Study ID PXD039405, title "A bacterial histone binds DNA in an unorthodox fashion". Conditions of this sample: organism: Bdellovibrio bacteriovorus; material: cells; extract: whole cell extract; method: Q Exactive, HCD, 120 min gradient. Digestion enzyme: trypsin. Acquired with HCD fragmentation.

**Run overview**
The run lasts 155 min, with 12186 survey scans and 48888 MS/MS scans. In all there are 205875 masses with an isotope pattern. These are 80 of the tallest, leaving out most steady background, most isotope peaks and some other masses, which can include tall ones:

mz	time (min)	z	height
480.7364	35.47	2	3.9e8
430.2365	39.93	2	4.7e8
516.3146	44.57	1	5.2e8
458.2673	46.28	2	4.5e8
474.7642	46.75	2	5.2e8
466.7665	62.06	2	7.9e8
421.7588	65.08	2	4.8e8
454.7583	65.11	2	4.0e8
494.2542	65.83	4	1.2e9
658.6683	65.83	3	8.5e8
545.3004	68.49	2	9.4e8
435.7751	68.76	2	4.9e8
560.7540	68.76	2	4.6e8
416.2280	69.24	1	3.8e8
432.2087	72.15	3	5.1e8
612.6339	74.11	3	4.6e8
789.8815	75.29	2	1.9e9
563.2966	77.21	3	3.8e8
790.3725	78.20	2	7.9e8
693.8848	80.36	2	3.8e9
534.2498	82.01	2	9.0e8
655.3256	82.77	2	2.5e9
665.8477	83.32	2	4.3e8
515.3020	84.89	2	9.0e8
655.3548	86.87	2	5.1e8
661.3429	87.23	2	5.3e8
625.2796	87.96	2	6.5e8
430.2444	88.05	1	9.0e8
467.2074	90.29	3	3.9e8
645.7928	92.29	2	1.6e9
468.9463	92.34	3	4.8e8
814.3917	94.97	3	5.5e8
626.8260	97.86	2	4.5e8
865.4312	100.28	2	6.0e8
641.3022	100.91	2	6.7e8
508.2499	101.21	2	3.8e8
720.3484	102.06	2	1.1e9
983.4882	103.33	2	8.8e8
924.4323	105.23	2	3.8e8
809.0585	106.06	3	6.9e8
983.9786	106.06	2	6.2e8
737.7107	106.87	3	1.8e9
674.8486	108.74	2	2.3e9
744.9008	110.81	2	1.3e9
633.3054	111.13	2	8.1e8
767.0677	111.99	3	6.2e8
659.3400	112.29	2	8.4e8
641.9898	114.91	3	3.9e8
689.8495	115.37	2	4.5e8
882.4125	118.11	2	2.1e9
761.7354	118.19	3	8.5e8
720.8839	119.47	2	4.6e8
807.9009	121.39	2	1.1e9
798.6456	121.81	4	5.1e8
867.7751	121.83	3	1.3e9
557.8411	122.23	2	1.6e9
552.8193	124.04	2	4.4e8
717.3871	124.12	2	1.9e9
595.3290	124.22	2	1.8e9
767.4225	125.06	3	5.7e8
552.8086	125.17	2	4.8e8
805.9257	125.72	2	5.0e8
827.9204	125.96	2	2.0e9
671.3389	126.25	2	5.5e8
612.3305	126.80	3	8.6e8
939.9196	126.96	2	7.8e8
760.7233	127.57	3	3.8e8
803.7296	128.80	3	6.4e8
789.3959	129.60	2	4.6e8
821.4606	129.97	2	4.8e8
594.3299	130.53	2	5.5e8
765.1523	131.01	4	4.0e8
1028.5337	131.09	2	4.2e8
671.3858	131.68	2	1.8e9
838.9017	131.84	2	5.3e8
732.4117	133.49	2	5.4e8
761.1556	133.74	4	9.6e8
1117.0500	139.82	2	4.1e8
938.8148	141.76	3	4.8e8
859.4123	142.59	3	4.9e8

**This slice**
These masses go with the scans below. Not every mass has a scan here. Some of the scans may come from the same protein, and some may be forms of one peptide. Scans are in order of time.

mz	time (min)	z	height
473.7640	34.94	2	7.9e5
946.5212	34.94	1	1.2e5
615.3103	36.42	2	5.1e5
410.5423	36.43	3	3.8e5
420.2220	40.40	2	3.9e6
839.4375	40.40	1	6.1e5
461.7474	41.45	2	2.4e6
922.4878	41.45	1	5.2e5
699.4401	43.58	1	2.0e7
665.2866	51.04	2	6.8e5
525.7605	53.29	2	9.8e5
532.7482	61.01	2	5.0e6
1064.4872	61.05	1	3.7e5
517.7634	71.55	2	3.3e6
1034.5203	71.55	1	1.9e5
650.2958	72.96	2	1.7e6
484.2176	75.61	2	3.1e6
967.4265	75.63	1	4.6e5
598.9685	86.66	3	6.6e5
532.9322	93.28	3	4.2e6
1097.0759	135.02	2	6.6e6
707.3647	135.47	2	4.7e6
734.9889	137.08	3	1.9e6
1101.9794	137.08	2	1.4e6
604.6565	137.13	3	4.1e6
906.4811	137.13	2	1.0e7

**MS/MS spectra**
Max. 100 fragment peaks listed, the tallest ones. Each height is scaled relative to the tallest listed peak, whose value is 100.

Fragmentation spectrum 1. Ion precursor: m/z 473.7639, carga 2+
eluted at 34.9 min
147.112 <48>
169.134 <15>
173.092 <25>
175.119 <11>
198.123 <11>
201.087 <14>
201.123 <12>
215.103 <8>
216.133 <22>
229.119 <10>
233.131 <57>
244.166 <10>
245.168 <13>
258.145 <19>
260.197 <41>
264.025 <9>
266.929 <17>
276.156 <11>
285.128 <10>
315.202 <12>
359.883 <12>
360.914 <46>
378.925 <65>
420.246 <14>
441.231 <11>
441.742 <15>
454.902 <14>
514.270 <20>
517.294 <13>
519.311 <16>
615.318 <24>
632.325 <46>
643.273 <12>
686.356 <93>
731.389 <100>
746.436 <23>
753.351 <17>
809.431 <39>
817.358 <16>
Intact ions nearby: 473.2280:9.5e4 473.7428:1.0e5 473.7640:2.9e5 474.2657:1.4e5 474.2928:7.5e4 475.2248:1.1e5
Matched peaks:
y1 +K	147.112
y2 +E	276.156
y4 +QL	517.294
y5 +D	632.325
y6 +V	731.389
b2 +SK	216.133
b3 +V	315.202
y2-H2O	258.145
b2-H2O	198.123
Call: SKVDQLEK
Probability correct: 99%
Source protein: YusX protein (yusX, Q6MHE7)

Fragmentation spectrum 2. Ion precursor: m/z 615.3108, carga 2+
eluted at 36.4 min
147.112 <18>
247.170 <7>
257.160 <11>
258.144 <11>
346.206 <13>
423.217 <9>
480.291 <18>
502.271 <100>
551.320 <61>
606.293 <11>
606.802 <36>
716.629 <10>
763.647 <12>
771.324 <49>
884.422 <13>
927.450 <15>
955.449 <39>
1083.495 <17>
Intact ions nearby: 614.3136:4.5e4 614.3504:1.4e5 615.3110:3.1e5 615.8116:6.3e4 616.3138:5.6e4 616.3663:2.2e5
Matched peaks:
y1 +K	147.112
y3 +AQ	346.206
b7	771.324
b8 +I	884.422
b9 +A	955.449
b10 +Q	1083.495
y2-H2O	257.160
y2-NH3	258.144
a9	927.450
p-H2O 2+	606.293
p-NH3 2+	606.802
Call: ESRPGEDIAQK
Probability correct: 90%
Source protein: Nucleoside-diphosphate-sugar epimerases (Bd1175, Q6MNR3)

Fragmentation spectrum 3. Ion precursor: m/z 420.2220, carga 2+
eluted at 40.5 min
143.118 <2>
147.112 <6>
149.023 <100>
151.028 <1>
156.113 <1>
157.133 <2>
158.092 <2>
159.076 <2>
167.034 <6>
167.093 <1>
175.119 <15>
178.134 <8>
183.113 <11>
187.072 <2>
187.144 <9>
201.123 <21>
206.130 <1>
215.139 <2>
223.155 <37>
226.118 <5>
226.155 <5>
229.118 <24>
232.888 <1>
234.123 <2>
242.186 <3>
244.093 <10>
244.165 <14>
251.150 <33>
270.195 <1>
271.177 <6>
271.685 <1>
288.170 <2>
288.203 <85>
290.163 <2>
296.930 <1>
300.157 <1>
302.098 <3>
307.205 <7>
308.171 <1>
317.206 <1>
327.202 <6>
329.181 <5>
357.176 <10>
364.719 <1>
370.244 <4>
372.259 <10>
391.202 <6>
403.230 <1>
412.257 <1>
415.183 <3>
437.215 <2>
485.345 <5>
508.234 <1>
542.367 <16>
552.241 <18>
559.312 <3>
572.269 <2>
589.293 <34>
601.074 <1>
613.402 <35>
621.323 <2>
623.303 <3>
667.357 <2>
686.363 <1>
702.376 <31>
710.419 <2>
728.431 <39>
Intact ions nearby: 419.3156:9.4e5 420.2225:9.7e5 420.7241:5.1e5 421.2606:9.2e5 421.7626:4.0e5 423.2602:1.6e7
Matched peaks:
y1 +R	175.119
y2 +I	288.203
y3 +D	403.230
y5 +GE	589.293
y6 +L	702.376
b2 +HL	251.150
b3 +G	308.171
b4 +E	437.215
b5 +D	552.241
y1-NH3	158.092
y2-H2O	270.195
y2-NH3	271.177
y5-NH3	572.269
b3-H2O	290.163
a2	223.155
int. LGE	300.157
int. GED	302.098
int. LGED	415.183
Call: HLGEDIR
Probability correct: 99%
Source protein: YusX protein (yusX, Q6MHE7)

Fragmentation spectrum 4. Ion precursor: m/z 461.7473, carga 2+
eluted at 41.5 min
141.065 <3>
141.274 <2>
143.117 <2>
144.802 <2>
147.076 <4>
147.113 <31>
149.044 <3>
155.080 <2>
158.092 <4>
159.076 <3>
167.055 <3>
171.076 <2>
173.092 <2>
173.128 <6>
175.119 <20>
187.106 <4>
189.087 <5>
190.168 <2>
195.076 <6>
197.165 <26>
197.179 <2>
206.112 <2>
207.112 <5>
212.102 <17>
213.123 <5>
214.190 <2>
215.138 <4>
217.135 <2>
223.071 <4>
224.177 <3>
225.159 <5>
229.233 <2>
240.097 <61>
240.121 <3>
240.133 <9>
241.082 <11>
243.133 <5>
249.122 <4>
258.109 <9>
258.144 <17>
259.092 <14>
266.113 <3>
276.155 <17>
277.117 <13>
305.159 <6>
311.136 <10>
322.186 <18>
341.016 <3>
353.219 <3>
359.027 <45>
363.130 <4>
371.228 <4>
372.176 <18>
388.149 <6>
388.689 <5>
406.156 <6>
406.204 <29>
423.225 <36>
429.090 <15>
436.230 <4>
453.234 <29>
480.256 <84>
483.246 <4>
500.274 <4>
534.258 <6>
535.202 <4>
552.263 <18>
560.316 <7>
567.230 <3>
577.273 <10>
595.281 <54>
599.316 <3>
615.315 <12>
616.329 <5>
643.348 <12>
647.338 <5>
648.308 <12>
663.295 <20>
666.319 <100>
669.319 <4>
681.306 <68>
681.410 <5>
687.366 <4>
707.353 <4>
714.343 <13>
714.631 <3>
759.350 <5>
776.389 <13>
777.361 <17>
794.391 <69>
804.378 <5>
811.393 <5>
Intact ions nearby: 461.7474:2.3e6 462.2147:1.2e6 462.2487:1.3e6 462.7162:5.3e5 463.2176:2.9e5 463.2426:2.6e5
Matched peaks:
y1 +K	147.113
y2 +E	276.155
y3 +F	423.225
y4 +E	552.263
y5 +E	681.306
y6 +I	794.391
b3 +KIE	371.228
b4 +E	500.274
b5 +F	647.338
b6 +E	776.389
b6 2+	388.689
y2-H2O	258.144
y4-H2O	534.258
y5-H2O	663.295
y6-NH3	777.361
b2-H2O	224.177
b2-NH3	225.159
b3-H2O	353.219
b4-NH3	483.246
b6-NH3	759.350
a2	214.190
p-NH3 2+	453.234
int. IEE	372.176
int. EEFE	535.202
Call: KIEEFEK
Probability correct: 99%
Source protein: YusX protein (yusX, Q6MHE7)

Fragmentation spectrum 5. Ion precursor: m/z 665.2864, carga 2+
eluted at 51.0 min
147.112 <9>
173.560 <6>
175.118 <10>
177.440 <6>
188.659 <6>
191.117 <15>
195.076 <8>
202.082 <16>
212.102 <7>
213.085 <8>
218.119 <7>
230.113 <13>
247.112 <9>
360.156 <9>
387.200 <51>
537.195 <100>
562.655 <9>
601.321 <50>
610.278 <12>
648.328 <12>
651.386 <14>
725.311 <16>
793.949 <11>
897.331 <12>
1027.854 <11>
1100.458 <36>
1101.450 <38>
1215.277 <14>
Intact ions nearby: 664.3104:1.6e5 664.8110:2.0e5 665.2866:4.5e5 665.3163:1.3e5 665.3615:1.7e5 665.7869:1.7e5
Matched peaks:
y1 +K	147.112
y5	610.278
y6 +D	725.311
y9 +PDY	1100.458
b2 +TQ	230.113
b2-H2O	212.102
b2-NH3	213.085
Call: TQPDYDYQDGK
Probability correct: 75%
Source protein: Uncharacterized protein YggE (yggE, P0ADS7, Escherichia coli), if the peptide is right

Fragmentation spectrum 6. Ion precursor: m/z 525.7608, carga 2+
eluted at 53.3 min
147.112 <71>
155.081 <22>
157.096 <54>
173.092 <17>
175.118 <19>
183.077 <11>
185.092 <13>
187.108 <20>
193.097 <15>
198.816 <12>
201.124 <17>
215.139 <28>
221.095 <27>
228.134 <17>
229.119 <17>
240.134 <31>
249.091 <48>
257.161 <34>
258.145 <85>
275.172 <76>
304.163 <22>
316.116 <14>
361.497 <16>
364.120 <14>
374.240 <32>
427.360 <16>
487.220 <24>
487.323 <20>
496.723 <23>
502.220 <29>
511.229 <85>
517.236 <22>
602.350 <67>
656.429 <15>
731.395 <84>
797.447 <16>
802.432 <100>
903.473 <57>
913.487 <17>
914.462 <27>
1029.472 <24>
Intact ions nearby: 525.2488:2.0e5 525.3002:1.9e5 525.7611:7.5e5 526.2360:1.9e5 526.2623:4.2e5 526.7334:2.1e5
Matched peaks:
y1 +K	147.112
y2 +Q	275.172
y3 +V	374.240
y4 +L	487.323
y5 +D	602.350
y6 +E	731.395
y7 +A	802.432
y8 +T	903.473
b2 +M(+15.99)T	249.091
y2-H2O	257.161
y2-NH3	258.145
b2-CH4SO	185.092
a2	221.095
int. TA-H2O	155.081
int. TA	173.092
int. DL-CO	201.124
int. VQ	228.134
int. DL	229.119
int. AED	316.116
Call: M(+15.99)TAEDLVQK
Probability correct: 99%
Source protein: YusX protein (yusX, Q6MHE7)

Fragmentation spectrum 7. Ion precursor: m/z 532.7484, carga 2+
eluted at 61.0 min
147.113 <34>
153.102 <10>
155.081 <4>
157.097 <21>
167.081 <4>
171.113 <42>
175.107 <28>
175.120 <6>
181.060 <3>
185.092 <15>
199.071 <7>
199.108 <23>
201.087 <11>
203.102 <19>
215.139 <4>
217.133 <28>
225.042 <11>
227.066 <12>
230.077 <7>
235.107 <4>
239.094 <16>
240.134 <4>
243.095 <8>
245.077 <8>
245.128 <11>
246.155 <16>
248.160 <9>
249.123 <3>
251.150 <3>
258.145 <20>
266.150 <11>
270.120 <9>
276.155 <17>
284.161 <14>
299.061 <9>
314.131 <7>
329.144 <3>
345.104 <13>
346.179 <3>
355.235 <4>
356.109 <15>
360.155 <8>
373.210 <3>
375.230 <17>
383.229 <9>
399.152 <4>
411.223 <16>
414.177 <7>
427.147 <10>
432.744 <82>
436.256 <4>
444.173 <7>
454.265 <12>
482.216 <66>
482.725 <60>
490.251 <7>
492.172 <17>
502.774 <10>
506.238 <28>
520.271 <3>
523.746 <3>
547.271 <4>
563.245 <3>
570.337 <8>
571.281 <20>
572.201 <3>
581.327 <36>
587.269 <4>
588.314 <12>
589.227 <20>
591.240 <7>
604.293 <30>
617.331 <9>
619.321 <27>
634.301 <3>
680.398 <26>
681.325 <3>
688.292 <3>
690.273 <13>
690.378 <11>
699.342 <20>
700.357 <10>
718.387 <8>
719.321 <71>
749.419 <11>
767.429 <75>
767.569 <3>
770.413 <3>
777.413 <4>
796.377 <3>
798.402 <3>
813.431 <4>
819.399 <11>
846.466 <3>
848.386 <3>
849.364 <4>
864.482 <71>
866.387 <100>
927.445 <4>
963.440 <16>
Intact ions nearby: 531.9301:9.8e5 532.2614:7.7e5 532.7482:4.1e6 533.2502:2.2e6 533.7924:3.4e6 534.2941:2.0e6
Matched peaks:
y1 +K	147.113
y2 +E	276.155
y4 +DV	490.251
y5 +N	604.293
y6 +D	719.321
y7 +F	866.387
y8 +P	963.440
b2 +TP	199.108
b3 +F	346.179
b6 +DND	690.273
y2-H2O	258.145
y5-NH3	587.269
y7-H2O	848.386
y7-NH3	849.364
a2	171.113
p-H2O 2+	523.746
int. NDV	329.144
int. DND	345.104
int. PFD	360.155
int. DNDV	444.173
int. FDND	492.172
int. PFDND	589.227
int. PFDNDV	688.292
Call: TPFDNDVEK
Probability correct: 99%
Source protein: YusX protein (yusX, Q6MHE7)

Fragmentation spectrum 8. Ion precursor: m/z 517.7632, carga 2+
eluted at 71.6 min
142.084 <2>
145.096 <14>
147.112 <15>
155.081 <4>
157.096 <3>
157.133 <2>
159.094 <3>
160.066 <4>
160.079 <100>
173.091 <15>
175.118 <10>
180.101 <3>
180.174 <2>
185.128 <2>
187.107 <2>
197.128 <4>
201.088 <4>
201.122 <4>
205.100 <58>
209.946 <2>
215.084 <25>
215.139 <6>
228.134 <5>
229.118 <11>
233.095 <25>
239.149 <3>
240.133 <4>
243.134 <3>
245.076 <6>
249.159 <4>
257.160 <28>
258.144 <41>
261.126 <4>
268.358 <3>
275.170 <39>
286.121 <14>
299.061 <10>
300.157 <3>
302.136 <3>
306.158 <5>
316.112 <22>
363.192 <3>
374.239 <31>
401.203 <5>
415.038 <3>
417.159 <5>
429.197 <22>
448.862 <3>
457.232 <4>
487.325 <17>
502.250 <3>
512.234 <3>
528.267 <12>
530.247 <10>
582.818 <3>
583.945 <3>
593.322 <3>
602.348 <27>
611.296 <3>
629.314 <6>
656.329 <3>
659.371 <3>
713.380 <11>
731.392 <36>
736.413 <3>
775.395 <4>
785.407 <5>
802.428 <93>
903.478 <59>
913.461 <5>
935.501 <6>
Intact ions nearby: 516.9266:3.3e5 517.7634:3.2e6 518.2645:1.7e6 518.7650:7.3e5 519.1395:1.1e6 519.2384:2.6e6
Against scan 6, this peptide measures about 16.00 Da lighter. Shared peaks include scan 6's y1, y2, y3, y4, y5, y6, y7 and y8. Shifted by that mass: that scan's b2 to 233.095.
Matched peaks:
y1 +K	147.112
y2 +Q	275.170
y3 +V	374.239
y4 +L	487.325
y5 +D	602.348
y6 +E	731.392
y7 +A	802.428
y8 +T	903.478
b2 +MT	233.095
y2-H2O	257.160
y2-NH3	258.144
y6-H2O	713.380
y7-NH3	785.407
b2-H2O	215.084
b3-H2O	286.121
a2	205.100
int. TA-CO	145.096
int. TA-H2O	155.081
int. TA	173.091
int. AE	201.088
int. DL-CO	201.122
int. VQ	228.134
int. DL	229.118
int. ED	245.076
int. TAE	302.136
int. AED	316.112
int. TAED	417.159
int. AEDL	429.197
Call: MTAEDLVQK
Probability correct: 99%
Source protein: YusX protein (yusX, Q6MHE7)

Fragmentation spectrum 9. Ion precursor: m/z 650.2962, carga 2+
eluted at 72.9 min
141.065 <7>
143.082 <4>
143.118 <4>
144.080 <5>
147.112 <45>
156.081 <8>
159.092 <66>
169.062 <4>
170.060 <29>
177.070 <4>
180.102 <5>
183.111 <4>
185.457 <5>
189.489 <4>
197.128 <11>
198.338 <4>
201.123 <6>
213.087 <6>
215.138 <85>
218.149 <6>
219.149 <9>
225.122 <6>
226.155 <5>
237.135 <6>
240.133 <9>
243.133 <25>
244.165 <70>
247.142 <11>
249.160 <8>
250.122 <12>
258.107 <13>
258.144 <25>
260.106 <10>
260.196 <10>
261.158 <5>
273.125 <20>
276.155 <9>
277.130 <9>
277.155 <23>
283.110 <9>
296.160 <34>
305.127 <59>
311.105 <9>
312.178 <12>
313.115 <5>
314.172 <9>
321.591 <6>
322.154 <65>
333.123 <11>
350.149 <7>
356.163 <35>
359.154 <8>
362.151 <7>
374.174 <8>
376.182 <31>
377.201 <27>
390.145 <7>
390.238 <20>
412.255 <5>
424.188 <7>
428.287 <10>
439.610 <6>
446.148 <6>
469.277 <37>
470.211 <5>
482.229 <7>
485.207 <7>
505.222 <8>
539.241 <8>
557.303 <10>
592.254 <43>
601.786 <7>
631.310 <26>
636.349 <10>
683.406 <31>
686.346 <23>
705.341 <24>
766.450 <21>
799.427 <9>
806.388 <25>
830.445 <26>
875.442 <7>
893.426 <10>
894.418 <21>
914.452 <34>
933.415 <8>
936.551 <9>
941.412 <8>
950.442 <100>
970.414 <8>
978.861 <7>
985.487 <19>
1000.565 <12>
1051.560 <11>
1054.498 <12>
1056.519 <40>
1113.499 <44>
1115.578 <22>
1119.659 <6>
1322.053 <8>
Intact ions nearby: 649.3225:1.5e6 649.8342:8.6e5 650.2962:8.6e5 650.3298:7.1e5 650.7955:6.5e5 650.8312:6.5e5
Matched peaks:
y1 +K	147.112
y3 +ND	376.182
y4 +E	505.222
y5 +S	592.254
y6 +L	705.341
y7 +T	806.388
y8 +S	893.426
y9 +G	950.442
y10 +Y	1113.499
b2 +WY	350.149
y3-NH3	359.154
y9-NH3	933.415
a2	322.154
int. SEND	446.148
immonium W	159.092
Call: WYGSTLSENDK
Probability correct: 99%
Source protein: YusX protein (yusX, Q6MHE7)
Likely co-fragmented peptide: EIAADLEANGAPK (2+), giving b2 243.133, y2 244.165, b3 314.172, y6 557.303, y7 686.346, y8 799.427, y9 914.452, y10 985.487

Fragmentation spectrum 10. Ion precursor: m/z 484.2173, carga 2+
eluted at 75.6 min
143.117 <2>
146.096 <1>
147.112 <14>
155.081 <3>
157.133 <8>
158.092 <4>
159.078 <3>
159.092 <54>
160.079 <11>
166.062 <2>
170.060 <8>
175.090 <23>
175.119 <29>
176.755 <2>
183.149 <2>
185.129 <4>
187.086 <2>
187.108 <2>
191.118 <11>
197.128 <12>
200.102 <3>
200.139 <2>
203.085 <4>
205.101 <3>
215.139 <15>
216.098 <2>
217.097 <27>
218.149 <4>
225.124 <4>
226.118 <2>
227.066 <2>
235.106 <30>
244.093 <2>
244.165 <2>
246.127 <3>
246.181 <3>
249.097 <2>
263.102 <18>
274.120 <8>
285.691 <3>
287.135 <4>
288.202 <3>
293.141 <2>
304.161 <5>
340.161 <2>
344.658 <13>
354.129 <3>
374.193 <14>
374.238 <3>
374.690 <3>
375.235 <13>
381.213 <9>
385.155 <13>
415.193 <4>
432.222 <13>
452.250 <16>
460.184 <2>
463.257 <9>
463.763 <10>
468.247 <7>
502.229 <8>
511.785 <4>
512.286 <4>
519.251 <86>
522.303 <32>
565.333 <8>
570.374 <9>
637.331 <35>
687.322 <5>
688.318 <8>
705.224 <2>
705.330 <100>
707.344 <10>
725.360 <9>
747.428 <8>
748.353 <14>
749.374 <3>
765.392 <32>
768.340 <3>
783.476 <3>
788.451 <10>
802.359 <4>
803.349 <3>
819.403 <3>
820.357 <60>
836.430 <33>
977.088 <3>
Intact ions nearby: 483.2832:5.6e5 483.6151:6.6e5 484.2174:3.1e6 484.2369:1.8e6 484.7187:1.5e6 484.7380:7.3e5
Matched peaks:
y1 +R	175.119
y2 +E	304.161
y3 +Q	432.222
y4 +S	519.251
y5 +W	705.330
y6 +D	820.357
b2 +FD	263.102
y1-NH3	158.092
y2-NH3	287.135
y3-NH3	415.193
y4-NH3	502.229
y5-H2O	687.322
y5-NH3 2+	344.658
a2	235.106
int. SQ	216.098
int. WS	274.120
immonium W	159.092
Call: FDWSQER
Probability correct: 99%
Source protein: YusX protein (yusX, Q6MHE7)
Likely co-fragmented peptide: MAQDFSLR (2+), giving b2 203.085, y2 288.202, y3 375.235, y4 522.303, y5 637.331, y6 765.392, y7 836.430

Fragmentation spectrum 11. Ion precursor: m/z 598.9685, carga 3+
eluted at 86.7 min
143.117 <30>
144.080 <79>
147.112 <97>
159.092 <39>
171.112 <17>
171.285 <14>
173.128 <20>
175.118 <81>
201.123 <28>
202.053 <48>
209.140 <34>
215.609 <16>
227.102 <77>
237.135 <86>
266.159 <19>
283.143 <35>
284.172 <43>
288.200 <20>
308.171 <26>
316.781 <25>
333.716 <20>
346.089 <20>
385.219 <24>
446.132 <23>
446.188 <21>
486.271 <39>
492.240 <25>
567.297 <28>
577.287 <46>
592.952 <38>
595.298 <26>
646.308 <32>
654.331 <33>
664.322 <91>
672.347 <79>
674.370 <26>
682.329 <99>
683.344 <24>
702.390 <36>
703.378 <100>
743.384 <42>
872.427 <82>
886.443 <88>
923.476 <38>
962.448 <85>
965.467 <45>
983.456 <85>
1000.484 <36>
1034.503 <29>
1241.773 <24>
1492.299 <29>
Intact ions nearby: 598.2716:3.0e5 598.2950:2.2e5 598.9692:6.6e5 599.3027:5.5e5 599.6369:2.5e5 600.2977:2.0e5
Matched peaks:
y1 +K	147.112
y2 +H	284.172
y3 +T	385.219
y4 +T	486.271
y5 +W	672.347
y6 +A	743.384
y7 +E	872.427
y8 +Q	1000.484
b2 +HV	237.135
b3 +A	308.171
b5 +WT	595.298
b6 +S	682.329
b8 +IQ	923.476
y2-H2O	266.159
y5-H2O	654.331
y8-NH3	983.456
b5-H2O	577.287
b6-H2O	664.322
b9-H2O	1034.503
a2	209.140
int. VA-CO	143.117
int. VA	171.112
int. SI-CO	173.128
int. SI	201.123
immonium W	159.092
Call: HVAWTSIQEAWTTHK
Probability correct: 99%
Source protein: YusX protein (yusX, Q6MHE7)

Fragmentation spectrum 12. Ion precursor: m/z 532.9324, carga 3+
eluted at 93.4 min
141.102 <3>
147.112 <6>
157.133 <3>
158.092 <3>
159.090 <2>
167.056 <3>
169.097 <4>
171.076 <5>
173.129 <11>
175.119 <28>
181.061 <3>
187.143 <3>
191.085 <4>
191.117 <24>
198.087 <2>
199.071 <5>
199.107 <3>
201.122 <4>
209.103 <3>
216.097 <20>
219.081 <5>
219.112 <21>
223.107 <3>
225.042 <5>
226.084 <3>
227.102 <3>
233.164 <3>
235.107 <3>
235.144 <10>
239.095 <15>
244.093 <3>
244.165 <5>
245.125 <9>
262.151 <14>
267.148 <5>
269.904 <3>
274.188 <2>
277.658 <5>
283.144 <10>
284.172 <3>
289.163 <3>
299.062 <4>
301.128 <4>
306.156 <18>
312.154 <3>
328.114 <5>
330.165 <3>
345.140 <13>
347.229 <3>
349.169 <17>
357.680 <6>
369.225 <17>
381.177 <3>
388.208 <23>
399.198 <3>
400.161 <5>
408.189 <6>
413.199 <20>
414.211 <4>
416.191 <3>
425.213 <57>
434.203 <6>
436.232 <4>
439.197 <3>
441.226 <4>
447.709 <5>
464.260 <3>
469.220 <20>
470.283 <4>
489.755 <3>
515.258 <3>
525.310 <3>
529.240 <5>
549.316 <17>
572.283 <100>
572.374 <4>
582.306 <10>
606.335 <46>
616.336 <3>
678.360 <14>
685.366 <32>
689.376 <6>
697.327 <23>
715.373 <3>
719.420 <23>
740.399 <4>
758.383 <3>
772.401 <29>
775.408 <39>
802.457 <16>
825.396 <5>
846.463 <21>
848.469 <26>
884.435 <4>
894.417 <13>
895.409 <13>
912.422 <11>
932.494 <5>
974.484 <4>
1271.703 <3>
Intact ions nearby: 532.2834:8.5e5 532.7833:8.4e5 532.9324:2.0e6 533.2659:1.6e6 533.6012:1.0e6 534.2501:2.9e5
Matched peaks:
y1 +R	175.119
y2 +S	262.151
y3 +Y	425.213
y4 +F	572.283
y5 +L	685.366
y6 +S	772.401
b2 +PA	169.097
b3 +H	306.156
b4 +Y	469.220
b5 +L	582.306
b6 +D	697.327
b6 2+	349.169
b7 +Q	825.396
b7 2+	413.199
b8 +S	912.422
y1-NH3	158.092
y2-NH3	245.125
y3-NH3	408.189
b8-H2O	894.417
b8-H2O 2+	447.709
a2	141.102
a4	441.226
int. SL-CO	173.129
int. QS-H2O	198.087
int. SL	201.122
int. AH	209.103
int. QS	216.097
int. DQ	244.093
int. HY	301.128
int. HYL	414.211
int. HYLD	529.240
Call: PAHYLDQSLFYSR
Probability correct: 99%
Source protein: YusX protein (yusX, Q6MHE7)

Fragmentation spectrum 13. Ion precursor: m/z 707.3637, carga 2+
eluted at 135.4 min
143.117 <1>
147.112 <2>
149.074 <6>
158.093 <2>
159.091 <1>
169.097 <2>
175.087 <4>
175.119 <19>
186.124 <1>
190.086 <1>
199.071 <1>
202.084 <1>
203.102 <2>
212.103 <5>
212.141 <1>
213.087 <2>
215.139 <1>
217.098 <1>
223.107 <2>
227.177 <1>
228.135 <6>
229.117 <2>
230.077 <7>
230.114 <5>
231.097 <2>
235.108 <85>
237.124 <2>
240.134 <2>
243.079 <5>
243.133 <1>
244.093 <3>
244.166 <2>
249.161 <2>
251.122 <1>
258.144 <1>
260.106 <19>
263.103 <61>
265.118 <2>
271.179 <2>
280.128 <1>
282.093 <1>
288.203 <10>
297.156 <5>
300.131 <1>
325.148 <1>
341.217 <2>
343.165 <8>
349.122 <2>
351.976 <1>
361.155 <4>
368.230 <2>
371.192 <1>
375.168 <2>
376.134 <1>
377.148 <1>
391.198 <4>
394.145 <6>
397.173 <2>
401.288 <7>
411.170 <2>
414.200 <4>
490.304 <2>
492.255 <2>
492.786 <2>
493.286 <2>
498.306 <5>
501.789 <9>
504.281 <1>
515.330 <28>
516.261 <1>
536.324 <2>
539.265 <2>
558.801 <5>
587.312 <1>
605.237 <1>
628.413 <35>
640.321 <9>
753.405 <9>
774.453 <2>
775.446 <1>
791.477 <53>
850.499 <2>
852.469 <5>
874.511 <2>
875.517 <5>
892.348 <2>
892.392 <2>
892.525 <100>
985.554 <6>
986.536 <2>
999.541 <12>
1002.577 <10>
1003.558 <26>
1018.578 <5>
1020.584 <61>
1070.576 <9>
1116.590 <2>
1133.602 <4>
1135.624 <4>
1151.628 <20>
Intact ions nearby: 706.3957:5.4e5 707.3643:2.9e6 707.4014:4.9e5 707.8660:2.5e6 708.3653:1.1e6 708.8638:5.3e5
Matched peaks:
y1 +R	175.119
y2 +L	288.203
y3 +I	401.288
y4 +N	515.330
y5 +I	628.413
y6 +Y	791.477
y7 +T	892.525
y8 +Q	1020.584
y9 +M	1151.628
b2 +DF	263.103
b3 +M	394.145
y1-NH3	158.093
y2-NH3	271.179
y4-NH3	498.306
y6-NH3	774.453
y7-H2O	874.511
y8-H2O	1002.577
y8-NH3	1003.558
y8-H2O 2+	501.789
b3-H2O	376.134
b5-H2O	605.237
a2	235.108
int. QT-H2O	212.103
int. IL	227.177
int. IN	228.135
int. QT	230.114
int. TY-CO	237.124
int. MQ	260.106
int. TY	265.118
int. INI	341.217
int. MQT	361.155
int. YIN	391.198
int. YINI	504.281
Call: DFMQTYINILR
Probability correct: 99%
Source protein: YusX protein (yusX, Q6MHE7)

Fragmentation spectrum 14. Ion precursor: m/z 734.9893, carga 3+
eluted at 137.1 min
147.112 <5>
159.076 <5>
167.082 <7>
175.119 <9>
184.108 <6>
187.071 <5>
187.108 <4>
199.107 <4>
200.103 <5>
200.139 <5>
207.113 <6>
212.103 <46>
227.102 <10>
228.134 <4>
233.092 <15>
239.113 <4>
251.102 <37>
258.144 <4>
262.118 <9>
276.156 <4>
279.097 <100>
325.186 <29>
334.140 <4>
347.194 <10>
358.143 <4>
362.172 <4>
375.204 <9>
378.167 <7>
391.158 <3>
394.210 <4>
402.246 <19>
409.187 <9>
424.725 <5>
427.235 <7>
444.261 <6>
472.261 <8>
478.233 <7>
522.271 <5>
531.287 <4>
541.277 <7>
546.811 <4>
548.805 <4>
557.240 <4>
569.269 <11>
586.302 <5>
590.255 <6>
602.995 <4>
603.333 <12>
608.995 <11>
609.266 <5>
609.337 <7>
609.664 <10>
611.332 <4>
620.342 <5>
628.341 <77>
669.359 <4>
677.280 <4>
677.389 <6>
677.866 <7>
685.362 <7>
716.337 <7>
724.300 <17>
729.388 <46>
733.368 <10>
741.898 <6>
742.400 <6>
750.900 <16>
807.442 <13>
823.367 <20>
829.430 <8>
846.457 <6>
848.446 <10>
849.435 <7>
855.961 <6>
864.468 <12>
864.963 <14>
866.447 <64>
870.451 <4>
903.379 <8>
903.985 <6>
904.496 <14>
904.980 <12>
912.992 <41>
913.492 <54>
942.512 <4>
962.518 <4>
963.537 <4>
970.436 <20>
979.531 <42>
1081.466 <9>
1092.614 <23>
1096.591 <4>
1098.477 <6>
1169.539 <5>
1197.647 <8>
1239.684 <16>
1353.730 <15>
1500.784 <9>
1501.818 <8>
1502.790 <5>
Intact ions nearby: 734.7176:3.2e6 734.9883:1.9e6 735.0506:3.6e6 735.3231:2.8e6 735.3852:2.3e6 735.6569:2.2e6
Matched peaks:
y1 +K	147.112
y2 +E	276.156
y3 +A	347.194
y4 +M	478.233
y5 +M	609.266
y6 +D	724.300
y7 +V	823.367
y8 +F	970.436
y9 +Q	1098.477
y10 +A	1169.539
b2 +DA	187.071
b3 +F	334.140
b4 +G	391.158
b6 +QA	590.255
b7 +S	677.280
b9 +PE	903.379
y2-H2O	258.144
y9-NH3	1081.466
a2	159.076
Call: DAFGQASPEMAQFVDMMAEK
Probability correct: 90%
Source protein: YusX protein (yusX, Q6MHE7)
Likely co-fragmented peptide: YDVPNLFNFLLHTPEGGLR (3+), giving y1 175.119, b2 279.097, b3 378.167, y4 402.246, y5 531.287, y6 628.341, y7 729.388, y8 866.447, y9 979.531, y10 1092.614, y11 1239.684, y12 1353.730, y13 1500.784

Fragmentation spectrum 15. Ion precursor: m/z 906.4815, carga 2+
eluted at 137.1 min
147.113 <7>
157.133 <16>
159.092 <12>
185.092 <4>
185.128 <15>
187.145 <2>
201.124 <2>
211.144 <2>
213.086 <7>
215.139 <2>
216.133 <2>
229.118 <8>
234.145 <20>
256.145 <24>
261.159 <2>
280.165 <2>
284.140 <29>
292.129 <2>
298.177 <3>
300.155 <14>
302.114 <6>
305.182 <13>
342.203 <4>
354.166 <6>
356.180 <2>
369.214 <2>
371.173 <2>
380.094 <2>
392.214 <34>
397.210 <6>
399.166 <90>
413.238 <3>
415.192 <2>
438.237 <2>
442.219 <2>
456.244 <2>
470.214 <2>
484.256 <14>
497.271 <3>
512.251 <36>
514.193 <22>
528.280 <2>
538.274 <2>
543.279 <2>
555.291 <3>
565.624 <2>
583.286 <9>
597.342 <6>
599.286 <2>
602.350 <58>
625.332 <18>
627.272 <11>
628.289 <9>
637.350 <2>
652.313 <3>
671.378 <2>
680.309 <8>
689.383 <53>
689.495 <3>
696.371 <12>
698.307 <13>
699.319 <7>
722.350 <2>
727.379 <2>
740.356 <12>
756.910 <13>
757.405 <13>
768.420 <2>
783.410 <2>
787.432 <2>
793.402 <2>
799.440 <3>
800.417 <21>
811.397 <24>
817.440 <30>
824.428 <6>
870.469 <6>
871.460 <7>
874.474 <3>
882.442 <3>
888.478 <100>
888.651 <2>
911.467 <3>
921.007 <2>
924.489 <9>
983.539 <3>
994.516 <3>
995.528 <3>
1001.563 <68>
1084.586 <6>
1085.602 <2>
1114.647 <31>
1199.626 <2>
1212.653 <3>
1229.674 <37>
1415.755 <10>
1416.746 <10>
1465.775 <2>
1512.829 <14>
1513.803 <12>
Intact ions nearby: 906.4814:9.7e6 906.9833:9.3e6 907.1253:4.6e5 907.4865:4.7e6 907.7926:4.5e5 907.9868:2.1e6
Matched peaks:
y1 +K	147.113
y2 +S	234.145
y3 +A	305.182
y4 +S	392.214
y6 +PI	602.350
y7 +S	689.383
y8 +Q	817.440
y9 +A	888.478
y10 +L	1001.563
y11 +L	1114.647
y12 +D	1229.674
y13 +W	1415.755
y14 2+ +P	756.910
b2 +AL	185.128
b3 +D	300.155
b4 +P	397.210
b5 +W	583.286
b7 +DL	811.397
b8 +L	924.489
b9 +A	995.528
y2-H2O	216.133
y7-H2O	671.378
y8-NH3	800.417
y9-H2O	870.469
y9-NH3	871.460
y12-NH3	1212.653
b6-H2O	680.309
a2	157.133
a4	369.214
a5	555.291
int. SP	185.092
int. IS	201.124
int. PI	211.144
int. DP	213.086
int. LD	229.118
int. PW-CO	256.145
int. SPI-H2O	280.165
int. PW	284.140
int. SPI	298.177
int. WD	302.114
int. DLL	342.203
int. DPW	399.166
int. DLLA	413.238
int. PISAS	456.244
int. LDPW	512.251
int. DPWD	514.193
int. WDLL	528.280
int. PWDLL	625.332
int. PWDLLA	696.371
immonium W	159.092
y14 2+ iso1	757.405
Call: ALDPWDLLAQSPISASK
Probability correct: 99%
Source protein: YusX protein (yusX, Q6MHE7)

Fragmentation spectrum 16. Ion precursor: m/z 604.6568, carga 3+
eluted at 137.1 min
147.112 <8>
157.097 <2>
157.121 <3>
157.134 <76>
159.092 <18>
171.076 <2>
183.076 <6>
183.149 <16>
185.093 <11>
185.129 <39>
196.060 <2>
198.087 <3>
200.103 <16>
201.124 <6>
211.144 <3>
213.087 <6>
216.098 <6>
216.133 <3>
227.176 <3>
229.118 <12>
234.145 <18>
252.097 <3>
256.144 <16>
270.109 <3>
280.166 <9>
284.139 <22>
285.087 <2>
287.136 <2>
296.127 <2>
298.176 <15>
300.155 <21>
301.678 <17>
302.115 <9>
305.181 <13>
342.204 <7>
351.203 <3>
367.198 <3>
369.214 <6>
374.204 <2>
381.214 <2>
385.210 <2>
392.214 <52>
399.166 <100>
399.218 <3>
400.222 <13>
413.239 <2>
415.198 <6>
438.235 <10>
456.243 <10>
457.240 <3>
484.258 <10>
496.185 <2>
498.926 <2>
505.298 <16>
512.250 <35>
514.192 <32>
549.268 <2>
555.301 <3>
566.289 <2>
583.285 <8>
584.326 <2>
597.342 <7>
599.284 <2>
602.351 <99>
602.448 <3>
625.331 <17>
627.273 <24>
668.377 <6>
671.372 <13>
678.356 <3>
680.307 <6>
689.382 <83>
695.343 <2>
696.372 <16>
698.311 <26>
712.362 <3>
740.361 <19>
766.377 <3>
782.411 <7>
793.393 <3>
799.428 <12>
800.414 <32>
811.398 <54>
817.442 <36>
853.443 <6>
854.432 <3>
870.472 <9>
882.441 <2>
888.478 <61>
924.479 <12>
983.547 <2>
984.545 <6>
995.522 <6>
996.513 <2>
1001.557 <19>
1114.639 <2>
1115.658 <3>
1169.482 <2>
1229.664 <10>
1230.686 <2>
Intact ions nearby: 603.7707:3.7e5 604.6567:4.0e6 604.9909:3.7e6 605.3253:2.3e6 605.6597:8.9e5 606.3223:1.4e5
The same neutral mass as scan 15, in a different charge state and at about the same time. The peaks in common include scan 15's y4, y6, y7, y8, y9, y10, y11 and y12.
Matched peaks:
y1 +K	147.112
y2 +S	234.145
y3 +A	305.181
y4 +S	392.214
y5 +I	505.298
y6 +P	602.351
y6 2+	301.678
y7 +S	689.382
y8 +Q	817.442
y9 +A	888.478
y10 +L	1001.557
y11 +L	1114.639
y12 +D	1229.664
b2 +AL	185.129
b3 +D	300.155
b5 +PW	583.285
b6 +D	698.311
b7 +L	811.398
b8 +L	924.479
b9 +A	995.522
y2-H2O	216.133
y4-H2O	374.204
y7-H2O	671.372
y8-H2O	799.428
y8-NH3	800.414
y8-H2O 2+	400.222
y9-H2O	870.472
y10-H2O	983.547
b6-H2O	680.307
b7-H2O	793.393
a2	157.134
int. SP-CO	157.097
int. PI-CO	183.149
int. SP	185.093
int. QS-H2O	198.087
int. AQ	200.103
int. IS	201.124
int. PI	211.144
int. DP	213.087
int. QS	216.098
int. LL	227.176
int. LD	229.118
int. PW-CO	256.144
int. SPI-H2O	280.166
int. PW	284.139
int. AQS	287.136
int. SPI	298.176
int. WD	302.115
int. DLL	342.204
int. PISA	369.214
int. SPIS	385.210
int. DPW	399.166
int. DLLA	413.239
int. WDL	415.198
int. PISAS	456.243
int. LDPW	512.250
int. DPWD	514.192
int. PWDLL	625.331
int. PWDLLA	696.372
immonium W	159.092
Call: ALDPWDLLAQSPISASK
Probability correct: 99%
Source protein: YusX protein (yusX, Q6MHE7)

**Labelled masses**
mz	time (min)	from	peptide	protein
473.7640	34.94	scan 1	SKVDQLEK	yusX
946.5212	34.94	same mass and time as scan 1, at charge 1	SKVDQLEK	yusX
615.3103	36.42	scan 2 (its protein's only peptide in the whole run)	ESRPGEDIAQK	Nucleoside-diphosphate-sugar epimerases (Q6MNR3) (rests on one peptide)
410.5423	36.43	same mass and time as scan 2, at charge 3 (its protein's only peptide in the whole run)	ESRPGEDIAQK	Nucleoside-diphosphate-sugar epimerases (Q6MNR3) (rests on one peptide)
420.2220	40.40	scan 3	HLGEDIR	yusX
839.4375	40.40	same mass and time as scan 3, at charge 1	HLGEDIR	yusX
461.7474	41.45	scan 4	KIEEFEK	yusX
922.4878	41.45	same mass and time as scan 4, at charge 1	KIEEFEK	yusX
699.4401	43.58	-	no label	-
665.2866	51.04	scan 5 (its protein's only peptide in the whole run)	TQPDYDYQDGK (uncertain)	yggE, if the peptide is right (rests on one peptide)
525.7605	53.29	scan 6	M(+15.99)TAEDLVQK	yusX
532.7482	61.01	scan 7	TPFDNDVEK	yusX
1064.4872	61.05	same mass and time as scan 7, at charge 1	TPFDNDVEK	yusX
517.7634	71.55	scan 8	MTAEDLVQK	yusX
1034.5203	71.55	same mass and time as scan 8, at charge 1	MTAEDLVQK	yusX
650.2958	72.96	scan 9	WYGSTLSENDK	yusX
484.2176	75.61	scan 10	FDWSQER	yusX
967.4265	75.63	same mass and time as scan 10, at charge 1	FDWSQER	yusX
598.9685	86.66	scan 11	HVAWTSIQEAWTTHK	yusX
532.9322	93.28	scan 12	PAHYLDQSLFYSR	yusX
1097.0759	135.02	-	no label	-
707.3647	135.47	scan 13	DFMQTYINILR	yusX
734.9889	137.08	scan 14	DAFGQASPEMAQFVDMMAEK	yusX
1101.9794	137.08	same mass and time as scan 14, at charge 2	DAFGQASPEMAQFVDMMAEK	yusX
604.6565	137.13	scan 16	ALDPWDLLAQSPISASK	yusX
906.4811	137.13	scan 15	ALDPWDLLAQSPISASK	yusX

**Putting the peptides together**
- Scans 1, 3, 4, 6, 7, 8, 9, 10, 11, 12, 13, 14, 15 and 16: 12 peptides of YusX protein (yusX, Q6MHE7). These scans cover residues 40-47, 54-62, 144-150, 218-232, 258-270, 305-321, 335-354, 502-512, 553-563, 568-583 and 598-604 of its 608 residues.